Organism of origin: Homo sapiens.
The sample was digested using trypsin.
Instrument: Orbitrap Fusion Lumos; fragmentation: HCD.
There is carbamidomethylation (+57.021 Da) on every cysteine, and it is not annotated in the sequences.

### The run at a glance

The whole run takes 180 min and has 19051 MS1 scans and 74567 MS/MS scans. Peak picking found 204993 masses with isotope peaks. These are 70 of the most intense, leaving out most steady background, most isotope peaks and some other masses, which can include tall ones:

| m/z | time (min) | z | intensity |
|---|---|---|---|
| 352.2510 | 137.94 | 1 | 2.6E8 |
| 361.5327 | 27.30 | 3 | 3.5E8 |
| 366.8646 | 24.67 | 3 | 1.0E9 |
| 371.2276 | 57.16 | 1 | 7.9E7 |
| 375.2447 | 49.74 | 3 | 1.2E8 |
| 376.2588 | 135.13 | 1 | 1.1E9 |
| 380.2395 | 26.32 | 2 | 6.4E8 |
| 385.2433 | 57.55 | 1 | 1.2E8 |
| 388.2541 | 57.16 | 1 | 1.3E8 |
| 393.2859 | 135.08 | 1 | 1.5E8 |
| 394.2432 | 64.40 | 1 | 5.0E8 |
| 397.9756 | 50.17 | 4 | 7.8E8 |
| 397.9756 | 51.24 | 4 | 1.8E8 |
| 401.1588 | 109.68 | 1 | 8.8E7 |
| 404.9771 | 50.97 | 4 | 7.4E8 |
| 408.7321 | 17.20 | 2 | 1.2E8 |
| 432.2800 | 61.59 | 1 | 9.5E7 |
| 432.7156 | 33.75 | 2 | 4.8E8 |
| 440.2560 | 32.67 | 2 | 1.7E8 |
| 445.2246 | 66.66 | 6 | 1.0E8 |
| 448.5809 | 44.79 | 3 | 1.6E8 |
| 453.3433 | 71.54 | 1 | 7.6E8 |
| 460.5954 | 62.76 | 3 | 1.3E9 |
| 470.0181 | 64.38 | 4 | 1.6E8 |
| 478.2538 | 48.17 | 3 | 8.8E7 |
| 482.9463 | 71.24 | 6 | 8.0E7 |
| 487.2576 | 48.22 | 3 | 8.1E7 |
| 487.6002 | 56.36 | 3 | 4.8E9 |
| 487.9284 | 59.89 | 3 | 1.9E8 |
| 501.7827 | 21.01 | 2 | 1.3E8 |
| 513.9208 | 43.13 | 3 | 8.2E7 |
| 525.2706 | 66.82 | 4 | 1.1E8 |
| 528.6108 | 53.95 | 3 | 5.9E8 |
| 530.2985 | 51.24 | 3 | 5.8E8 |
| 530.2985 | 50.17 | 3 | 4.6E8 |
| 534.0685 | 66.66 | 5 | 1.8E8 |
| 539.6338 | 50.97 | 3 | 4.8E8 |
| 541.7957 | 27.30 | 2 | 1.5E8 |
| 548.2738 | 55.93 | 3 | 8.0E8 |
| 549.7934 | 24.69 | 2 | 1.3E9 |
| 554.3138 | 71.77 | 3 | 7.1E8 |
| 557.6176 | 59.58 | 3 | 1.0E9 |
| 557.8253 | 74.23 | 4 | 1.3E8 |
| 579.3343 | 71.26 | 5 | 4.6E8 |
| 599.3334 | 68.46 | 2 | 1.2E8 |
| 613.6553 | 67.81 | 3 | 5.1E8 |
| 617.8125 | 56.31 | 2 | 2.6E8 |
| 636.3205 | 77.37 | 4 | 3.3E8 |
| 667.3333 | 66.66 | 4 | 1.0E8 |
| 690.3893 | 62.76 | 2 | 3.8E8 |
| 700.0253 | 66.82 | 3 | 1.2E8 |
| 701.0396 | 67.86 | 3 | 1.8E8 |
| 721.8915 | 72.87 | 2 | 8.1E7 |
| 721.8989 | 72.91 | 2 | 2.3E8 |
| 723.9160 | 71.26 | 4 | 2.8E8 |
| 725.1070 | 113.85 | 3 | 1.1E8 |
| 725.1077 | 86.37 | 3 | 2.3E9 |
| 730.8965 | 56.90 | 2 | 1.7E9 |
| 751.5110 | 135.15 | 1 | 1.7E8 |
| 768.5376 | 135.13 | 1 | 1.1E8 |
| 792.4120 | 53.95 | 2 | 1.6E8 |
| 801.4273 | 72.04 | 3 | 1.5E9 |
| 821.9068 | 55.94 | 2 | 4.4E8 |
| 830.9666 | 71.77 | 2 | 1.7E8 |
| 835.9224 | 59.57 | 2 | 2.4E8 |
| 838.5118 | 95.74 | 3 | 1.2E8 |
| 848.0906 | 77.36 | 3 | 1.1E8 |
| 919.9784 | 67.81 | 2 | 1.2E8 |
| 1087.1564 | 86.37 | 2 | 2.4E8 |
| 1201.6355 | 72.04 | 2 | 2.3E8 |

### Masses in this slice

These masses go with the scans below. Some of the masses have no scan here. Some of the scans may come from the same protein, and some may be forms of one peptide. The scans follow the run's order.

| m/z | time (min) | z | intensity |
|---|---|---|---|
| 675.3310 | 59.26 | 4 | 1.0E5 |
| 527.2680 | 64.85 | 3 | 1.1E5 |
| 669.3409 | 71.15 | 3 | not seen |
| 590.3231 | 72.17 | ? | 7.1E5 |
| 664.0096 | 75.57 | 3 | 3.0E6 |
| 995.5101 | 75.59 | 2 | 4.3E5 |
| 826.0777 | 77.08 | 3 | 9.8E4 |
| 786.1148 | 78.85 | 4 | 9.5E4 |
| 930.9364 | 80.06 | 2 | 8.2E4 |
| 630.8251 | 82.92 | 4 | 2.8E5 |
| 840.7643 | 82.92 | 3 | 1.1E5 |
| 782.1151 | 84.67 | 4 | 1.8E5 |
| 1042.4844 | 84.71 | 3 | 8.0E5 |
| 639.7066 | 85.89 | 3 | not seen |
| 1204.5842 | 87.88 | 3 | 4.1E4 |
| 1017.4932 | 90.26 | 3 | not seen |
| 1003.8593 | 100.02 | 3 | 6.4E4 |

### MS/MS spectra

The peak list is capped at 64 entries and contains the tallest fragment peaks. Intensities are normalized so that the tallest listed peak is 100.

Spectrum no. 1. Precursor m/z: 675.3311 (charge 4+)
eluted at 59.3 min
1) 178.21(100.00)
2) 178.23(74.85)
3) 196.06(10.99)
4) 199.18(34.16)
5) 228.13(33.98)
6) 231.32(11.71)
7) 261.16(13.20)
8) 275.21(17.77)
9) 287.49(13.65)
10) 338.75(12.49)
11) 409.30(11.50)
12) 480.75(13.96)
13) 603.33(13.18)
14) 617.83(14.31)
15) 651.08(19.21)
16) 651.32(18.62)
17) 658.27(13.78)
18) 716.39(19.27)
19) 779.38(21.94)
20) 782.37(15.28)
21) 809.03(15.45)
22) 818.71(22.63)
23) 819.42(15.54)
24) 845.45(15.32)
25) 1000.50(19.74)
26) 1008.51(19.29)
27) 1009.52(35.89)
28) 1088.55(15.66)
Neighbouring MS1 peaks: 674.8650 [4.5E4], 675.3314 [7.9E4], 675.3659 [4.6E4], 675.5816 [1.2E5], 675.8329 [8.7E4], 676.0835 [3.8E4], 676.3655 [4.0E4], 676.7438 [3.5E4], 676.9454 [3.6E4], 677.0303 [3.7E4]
Match: unknown

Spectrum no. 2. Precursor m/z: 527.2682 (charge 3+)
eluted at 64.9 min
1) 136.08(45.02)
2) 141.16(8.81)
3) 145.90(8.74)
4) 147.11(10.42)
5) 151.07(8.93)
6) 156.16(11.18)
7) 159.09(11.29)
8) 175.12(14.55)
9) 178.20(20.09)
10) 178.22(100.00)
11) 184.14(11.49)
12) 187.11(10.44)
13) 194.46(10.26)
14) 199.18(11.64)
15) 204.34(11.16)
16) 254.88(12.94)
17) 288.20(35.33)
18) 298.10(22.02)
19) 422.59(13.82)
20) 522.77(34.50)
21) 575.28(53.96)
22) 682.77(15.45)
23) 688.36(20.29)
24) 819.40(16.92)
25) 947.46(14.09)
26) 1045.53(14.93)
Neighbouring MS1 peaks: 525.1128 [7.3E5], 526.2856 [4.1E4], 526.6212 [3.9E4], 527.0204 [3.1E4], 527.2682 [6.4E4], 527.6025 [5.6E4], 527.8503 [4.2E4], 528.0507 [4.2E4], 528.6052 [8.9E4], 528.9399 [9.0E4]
Match: YNK(+114.04)LQMLGDDLR, near certain, 99%
From: Cell cycle checkpoint protein RAD17 (RAD17, O75943)
Peaks accounted for: 136.08 is Imm-Y; 175.12 is y(1); 288.20 is y(2); 522.77 is b(8)-H2O 2+; 575.28 is y(5); 688.36 is y(6); 819.40 is y(7); 947.46 is y(8)

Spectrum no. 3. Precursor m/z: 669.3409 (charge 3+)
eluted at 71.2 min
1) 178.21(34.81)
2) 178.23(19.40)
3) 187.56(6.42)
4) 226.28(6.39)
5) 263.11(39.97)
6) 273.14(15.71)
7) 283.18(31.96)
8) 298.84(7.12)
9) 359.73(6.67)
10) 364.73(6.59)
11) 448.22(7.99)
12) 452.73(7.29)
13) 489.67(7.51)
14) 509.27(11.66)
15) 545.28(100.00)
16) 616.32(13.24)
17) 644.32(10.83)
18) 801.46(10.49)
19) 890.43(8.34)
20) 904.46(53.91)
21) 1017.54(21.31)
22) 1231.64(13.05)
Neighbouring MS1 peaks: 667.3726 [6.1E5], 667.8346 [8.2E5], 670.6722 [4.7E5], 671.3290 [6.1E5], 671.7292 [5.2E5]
Match: FLK(+114.04)SGDAAIVDMVPGKPM(+15.99), very likely, 90%
From: Elongation factor 1-alpha 1 (EEF1A1, P68104) (or a close relative)
Peaks accounted for: 263.11 is y(2); 273.14 is y(5) 2+; 283.18 is PGK internal; 448.22 is y(4); 452.73 is b(8) 2+; 509.27 is b(9) 2+; 545.28 is y(5); 616.32 is b(11) 2+; 904.46 is b(8); 1017.54 is b(9); 1231.64 is b(11)

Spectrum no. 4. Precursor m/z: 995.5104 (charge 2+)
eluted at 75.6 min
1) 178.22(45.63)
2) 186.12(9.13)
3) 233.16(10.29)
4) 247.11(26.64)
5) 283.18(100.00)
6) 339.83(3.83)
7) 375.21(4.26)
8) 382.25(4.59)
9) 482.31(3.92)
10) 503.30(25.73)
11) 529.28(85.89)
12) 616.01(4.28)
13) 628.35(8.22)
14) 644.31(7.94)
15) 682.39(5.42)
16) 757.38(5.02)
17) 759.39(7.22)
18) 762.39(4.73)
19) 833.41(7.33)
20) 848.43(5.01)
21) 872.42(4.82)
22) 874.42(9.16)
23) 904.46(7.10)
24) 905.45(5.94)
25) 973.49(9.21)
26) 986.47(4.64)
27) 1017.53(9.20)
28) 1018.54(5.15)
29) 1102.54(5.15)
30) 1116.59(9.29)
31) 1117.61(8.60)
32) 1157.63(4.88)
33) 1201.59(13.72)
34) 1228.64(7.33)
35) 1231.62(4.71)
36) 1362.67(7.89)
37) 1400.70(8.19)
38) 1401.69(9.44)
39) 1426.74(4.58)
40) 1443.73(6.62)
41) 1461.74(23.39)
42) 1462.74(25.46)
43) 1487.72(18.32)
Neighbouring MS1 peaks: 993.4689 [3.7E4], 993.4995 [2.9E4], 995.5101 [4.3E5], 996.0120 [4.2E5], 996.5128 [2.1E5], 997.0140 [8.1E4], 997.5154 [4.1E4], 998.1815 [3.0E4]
Compared with scan 3, this peptide measures about 15.99 Da lighter. The peaks in common include that scan's b(8), b(9) and b(11). Moved by the same mass: scan 3's y(2) to 247.11, y(5) to 529.28.
Match: FLK(+114.04)SGDAAIVDMVPGKPM, near certain, 99%
From: Elongation factor 1-alpha 1 (EEF1A1, P68104) (or a close relative)
Peaks accounted for: 186.12 is GK internal; 233.16 is a(2); 247.11 is y(2); 283.18 is PGK internal; 375.21 is y(3); 382.25 is VPGK internal; 503.30 is b(3); 529.28 is y(5); 628.35 is y(6); 759.39 is y(7); 762.39 is b(6); 833.41 is b(7); 874.42 is y(8); 904.46 is b(8); 973.49 is y(9); 1017.53 is b(9); 1116.59 is b(10); 1157.63 is y(11); 1228.64 is y(12); 1231.62 is b(11); 1362.67 is b(12); 1400.70 is y(14); 1401.69 is y(14) isotope; 1443.73 is b(13)-H2O; 1461.74 is b(13); 1462.74 is b(13) isotope; 1487.72 is y(15)

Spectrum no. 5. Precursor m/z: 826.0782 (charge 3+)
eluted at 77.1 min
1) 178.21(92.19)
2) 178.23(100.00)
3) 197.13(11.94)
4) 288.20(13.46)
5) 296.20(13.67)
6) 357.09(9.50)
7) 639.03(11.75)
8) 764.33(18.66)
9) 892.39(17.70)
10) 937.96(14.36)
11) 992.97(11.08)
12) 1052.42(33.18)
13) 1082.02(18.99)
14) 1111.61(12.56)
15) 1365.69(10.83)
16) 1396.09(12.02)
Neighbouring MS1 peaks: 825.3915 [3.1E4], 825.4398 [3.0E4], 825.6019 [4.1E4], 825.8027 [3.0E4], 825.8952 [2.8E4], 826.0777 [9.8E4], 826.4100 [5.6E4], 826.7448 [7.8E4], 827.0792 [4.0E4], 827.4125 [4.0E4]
Match: ITVPDK(+114.04)TSLELLCQGCSGDIR, very likely, 90%
From: Cell cycle checkpoint protein RAD17 (RAD17, O75943)
Peaks accounted for: 197.13 is b(2)-H2O; 288.20 is y(2); 296.20 is b(3)-H2O; 764.33 is y(7); 892.39 is y(8); 1052.42 is y(9); 1082.02 is y(18) 2+

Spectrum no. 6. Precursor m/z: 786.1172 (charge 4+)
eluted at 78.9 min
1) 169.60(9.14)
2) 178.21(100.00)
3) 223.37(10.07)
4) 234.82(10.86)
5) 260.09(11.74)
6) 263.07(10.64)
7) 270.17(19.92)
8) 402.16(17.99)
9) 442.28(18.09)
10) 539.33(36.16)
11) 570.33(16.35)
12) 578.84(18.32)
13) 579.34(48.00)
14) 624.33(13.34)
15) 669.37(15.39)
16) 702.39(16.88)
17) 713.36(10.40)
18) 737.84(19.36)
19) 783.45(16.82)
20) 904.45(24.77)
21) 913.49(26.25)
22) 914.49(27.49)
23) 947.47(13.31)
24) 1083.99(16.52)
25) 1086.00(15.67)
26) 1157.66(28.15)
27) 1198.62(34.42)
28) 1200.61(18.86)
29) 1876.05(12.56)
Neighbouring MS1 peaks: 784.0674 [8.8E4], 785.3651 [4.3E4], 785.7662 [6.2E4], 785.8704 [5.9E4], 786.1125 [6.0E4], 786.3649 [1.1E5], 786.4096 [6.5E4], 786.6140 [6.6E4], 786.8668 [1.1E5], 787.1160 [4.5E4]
Match: SGDAAIVDM(+15.99)VPGK(+114.04)PM(+15.99)CVESFSDYPPLGR, very likely, 90%
From: Elongation factor 1-alpha 1 (EEF1A1, P68104) (or a close relative)
Peaks accounted for: 260.09 is b(3); 270.17 is y(5) 2+; 402.16 is b(5); 442.28 is y(4); 539.33 is y(5); 702.39 is y(6); 904.45 is y(8); 1083.99 is y(18) 2+

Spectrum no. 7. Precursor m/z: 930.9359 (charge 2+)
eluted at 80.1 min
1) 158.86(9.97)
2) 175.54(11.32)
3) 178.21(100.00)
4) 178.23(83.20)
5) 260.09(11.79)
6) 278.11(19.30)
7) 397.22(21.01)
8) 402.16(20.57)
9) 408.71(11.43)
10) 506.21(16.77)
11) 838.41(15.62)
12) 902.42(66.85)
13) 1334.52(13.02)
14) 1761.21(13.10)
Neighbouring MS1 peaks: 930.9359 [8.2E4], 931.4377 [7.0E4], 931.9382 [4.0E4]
Match: SGDAAIVDMVPGK(+114.04)PMCV, very likely, 90%
From: Elongation factor 1-alpha 1 (EEF1A1, P68104) (or a close relative)
Peaks accounted for: 260.09 is b(3); 278.11 is y(2); 397.22 is PGK(+114.04) internal; 402.16 is b(5); 506.21 is y(4); 902.42 is y(7)

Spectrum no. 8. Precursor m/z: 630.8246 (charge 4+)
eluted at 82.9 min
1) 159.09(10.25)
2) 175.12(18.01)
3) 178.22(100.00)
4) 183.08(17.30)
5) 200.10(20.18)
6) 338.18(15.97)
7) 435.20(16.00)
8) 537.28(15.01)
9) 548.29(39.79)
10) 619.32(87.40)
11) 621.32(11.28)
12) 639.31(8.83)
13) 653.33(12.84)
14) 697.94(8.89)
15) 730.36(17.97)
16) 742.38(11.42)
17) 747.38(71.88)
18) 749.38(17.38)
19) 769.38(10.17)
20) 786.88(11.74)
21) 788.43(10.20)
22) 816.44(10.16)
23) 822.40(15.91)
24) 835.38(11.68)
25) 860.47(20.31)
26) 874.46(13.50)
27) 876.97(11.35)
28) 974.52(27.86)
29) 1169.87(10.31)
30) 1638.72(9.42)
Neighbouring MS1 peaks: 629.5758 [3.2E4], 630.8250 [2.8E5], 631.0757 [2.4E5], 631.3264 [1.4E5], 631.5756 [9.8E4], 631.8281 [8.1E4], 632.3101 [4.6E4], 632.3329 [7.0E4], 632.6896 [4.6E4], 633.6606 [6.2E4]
Match: AQSIHPAK(+114.04)DGWIQNLQALMER, near certain, 99%
From: Tuberin (TSC2, P49815)
Peaks accounted for: 159.09 is Imm-W; 175.12 is y(1); 183.08 is b(2)-NH3; 200.10 is b(2); 338.18 is SIH internal; 435.20 is y(3); 537.28 is b(5); 548.29 is y(4); 619.32 is y(5); 653.33 is b(11) 2+; 730.36 is y(6)-NH3; 747.38 is y(6); 822.40 is b(14)-NH3 2+; 860.47 is y(7); 974.52 is y(8)

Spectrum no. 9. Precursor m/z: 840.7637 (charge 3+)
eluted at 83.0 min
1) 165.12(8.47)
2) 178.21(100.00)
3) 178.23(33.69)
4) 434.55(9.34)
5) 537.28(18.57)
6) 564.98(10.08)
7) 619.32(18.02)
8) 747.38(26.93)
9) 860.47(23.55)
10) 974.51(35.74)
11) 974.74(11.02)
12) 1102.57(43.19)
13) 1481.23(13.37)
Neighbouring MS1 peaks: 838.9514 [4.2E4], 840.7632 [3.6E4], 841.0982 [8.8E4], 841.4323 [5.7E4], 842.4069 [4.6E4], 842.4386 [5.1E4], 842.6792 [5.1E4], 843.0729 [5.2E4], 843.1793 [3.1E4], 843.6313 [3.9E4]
Same neutral mass as scan 8, in a different charge state and at about the same time. The peaks in common include that scan's b(5), y(5), y(6), y(7) and y(8).
Match: AQSIHPAK(+114.04)DGWIQNLQALMER, very likely, 90%
From: Tuberin (TSC2, P49815)
Peaks accounted for: 537.28 is b(5); 619.32 is y(5); 747.38 is y(6); 860.47 is y(7); 974.51 is y(8); 1102.57 is y(9)

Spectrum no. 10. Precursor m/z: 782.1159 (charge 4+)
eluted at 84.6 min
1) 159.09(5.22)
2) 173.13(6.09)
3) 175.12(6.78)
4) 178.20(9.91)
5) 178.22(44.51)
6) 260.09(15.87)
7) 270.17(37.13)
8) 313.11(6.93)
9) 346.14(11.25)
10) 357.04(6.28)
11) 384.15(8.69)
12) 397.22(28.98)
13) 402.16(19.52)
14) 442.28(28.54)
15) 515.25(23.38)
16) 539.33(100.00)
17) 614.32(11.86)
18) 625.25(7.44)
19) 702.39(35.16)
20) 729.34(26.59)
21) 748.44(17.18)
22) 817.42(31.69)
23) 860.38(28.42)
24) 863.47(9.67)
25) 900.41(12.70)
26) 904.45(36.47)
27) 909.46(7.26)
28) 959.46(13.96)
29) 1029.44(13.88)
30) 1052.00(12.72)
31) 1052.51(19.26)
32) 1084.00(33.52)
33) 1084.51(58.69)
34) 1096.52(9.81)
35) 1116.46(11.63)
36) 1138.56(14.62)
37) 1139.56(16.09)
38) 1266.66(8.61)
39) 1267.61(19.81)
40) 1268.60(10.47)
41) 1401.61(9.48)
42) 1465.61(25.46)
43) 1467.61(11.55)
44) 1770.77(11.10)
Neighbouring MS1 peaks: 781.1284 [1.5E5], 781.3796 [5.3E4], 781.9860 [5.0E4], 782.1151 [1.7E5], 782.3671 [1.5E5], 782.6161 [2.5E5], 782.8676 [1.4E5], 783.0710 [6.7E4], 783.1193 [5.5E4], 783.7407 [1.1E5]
Against scan 6, the neutral mass is about 16.01 Da lighter. Shared peaks include that scan's b(3), b(5), y(4), y(5), y(5) 2+, y(6), y(8) and y(18) 2+.
Match: SGDAAIVDMVPGK(+114.04)PM(+15.99)CVESFSDYPPLGR, near certain, 99%
From: Elongation factor 1-alpha 1 (EEF1A1, P68104) (or a close relative)
Peaks accounted for: 175.12 is y(1); 260.09 is b(3); 270.17 is y(5) 2+; 313.11 is b(4)-H2O; 346.14 is VDM internal; 384.15 is b(5)-H2O; 397.22 is PGK(+114.04) internal; 402.16 is b(5); 442.28 is y(4); 515.25 is b(6); 539.33 is y(5); 614.32 is b(7); 702.39 is y(6); 729.34 is b(8); 817.42 is y(7); 860.38 is b(9); 904.45 is y(8); 959.46 is b(10); 1029.44 is b(19)-NH3 2+; 1052.00 is y(18)-CH4SO 2+; 1052.51 is y(18)-CH4SO 2+ isotope; 1084.00 is y(18) 2+; 1084.51 is y(18) 2+ isotope; 1138.56 is y(10); 1139.56 is y(10) isotope; 1267.61 is y(11); 1770.77 is y(15)

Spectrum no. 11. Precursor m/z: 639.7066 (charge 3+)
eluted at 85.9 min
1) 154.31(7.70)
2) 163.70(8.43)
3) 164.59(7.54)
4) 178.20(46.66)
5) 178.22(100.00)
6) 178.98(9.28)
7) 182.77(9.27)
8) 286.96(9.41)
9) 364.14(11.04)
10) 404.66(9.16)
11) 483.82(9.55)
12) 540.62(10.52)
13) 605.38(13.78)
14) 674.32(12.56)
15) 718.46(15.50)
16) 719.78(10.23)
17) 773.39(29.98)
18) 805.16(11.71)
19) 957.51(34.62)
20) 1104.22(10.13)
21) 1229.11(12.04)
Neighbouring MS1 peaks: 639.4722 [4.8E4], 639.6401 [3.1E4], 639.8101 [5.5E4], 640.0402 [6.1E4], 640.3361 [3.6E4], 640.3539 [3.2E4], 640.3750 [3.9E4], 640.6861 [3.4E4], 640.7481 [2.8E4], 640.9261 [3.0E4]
Match: HAVLALLK(+114.04)AIVQGQGER, very likely, 90%
From: Tuberin (TSC2, P49815)
Peaks accounted for: 605.38 is b(6); 674.32 is y(6); 718.46 is b(7); 773.39 is y(7); 957.51 is y(9)

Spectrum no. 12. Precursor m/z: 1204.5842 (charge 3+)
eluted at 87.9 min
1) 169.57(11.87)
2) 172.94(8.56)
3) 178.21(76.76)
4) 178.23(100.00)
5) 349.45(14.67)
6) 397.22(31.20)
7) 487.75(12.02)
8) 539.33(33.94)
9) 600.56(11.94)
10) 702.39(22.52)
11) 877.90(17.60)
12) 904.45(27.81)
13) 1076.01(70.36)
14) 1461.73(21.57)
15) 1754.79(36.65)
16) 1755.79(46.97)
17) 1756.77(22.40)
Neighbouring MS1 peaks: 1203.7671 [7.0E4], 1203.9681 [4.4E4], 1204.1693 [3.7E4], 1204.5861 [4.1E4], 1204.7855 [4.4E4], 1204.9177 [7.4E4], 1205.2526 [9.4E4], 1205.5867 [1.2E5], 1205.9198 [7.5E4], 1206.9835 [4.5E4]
Match: unidentified

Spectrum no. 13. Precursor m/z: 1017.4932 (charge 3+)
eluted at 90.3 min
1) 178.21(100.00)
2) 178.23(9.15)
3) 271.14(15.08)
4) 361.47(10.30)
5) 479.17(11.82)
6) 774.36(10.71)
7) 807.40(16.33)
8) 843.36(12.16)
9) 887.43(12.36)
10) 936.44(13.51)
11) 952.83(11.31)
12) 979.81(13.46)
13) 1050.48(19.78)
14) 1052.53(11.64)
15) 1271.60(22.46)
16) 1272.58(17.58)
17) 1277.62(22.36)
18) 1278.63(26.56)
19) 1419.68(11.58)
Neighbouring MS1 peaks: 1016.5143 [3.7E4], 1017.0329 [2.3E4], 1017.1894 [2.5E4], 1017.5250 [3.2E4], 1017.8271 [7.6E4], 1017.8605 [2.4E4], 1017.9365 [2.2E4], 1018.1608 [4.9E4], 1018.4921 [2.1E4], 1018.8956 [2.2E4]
Match: VVCRDPTQDAEFLK(+114.04)NLNEFLDAEGR, toss-up, 60%
From: Paraneoplastic antigen-like protein 8A (PNMA8A, Q86V59), if the peptide is right
Peaks accounted for: 807.40 is y(7); 887.43 is b(14) 2+; 936.44 is y(8); 1050.48 is y(9); 1277.62 is y(11); 1278.63 is y(11) isotope

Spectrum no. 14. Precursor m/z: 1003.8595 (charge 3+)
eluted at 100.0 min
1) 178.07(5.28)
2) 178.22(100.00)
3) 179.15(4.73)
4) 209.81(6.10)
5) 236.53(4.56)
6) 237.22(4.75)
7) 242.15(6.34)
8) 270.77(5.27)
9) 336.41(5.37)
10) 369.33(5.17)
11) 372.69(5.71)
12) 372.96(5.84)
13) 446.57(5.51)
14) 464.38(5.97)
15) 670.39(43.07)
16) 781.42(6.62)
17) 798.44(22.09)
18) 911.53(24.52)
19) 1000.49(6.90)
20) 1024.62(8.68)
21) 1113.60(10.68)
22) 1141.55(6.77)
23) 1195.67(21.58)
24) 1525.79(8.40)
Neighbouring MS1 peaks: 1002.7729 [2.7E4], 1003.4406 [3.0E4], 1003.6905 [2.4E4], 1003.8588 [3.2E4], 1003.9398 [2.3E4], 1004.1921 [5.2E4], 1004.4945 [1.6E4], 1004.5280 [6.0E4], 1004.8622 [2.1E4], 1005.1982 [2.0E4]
Match: VADK(+114.04)TGSINISVWDDVGNLIQPGDIIR, very likely, 90%
From: SOSS complex subunit B1 (NABP2, Q9BQ15)
Peaks accounted for: 242.15 is IQ internal; 670.39 is y(6); 781.42 is y(7)-NH3; 798.44 is y(7); 911.53 is y(8); 1000.49 is b(9); 1024.62 is y(9); 1113.60 is b(10); 1195.67 is y(11)

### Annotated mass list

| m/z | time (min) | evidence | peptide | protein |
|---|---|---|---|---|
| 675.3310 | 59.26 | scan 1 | no label | - |
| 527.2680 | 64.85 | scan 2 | YNK(+114.04)LQMLGDDLR | RAD17 |
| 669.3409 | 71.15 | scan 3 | FLK(+114.04)SGDAAIVDMVPGKPM(+15.99) | EEF1A1 (or a close relative) |
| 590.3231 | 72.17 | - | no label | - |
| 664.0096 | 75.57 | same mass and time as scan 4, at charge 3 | FLK(+114.04)SGDAAIVDMVPGKPM | EEF1A1 (or a close relative) |
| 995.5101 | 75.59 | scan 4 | FLK(+114.04)SGDAAIVDMVPGKPM | EEF1A1 (or a close relative) |
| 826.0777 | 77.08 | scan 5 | ITVPDK(+114.04)TSLELLCQGCSGDIR | RAD17 |
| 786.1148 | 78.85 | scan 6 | SGDAAIVDM(+15.99)VPGK(+114.04)PM(+15.99)CVESFSDYPPLGR | EEF1A1 (or a close relative) |
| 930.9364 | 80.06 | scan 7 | SGDAAIVDMVPGK(+114.04)PMCV | EEF1A1 (or a close relative) |
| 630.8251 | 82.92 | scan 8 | AQSIHPAK(+114.04)DGWIQNLQALMER | TSC2 |
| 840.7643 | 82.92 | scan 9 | AQSIHPAK(+114.04)DGWIQNLQALMER | TSC2 |
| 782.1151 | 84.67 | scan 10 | SGDAAIVDMVPGK(+114.04)PM(+15.99)CVESFSDYPPLGR | EEF1A1 (or a close relative) |
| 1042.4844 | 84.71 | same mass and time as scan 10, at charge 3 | SGDAAIVDMVPGK(+114.04)PM(+15.99)CVESFSDYPPLGR | EEF1A1 (or a close relative) |
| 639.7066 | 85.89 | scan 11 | HAVLALLK(+114.04)AIVQGQGER | TSC2 |
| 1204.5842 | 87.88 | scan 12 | no label | - |
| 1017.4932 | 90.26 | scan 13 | VVCRDPTQDAEFLK(+114.04)NLNEFLDAEGR (uncertain) | PNMA8A, if the peptide is right |
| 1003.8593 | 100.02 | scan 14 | VADK(+114.04)TGSINISVWDDVGNLIQPGDIIR | NABP2 |

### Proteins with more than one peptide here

- Scans 2 and 5: 2 peptides of Cell cycle checkpoint protein RAD17 (RAD17, O75943). These scans cover residues 206-217 and 314-334 of its 681 residues.
- Scans 3, 4, 6, 7 and 10: 3 peptides of Elongation factor 1-alpha 1 (EEF1A1, P68104). These scans cover residues 393-423 of its 462 residues. Each could also come from a close relative.
- Scans 8, 9 and 11: 2 peptides of Tuberin (TSC2, P49815). These scans cover residues 99-115 and 431-451 of its 1807 residues.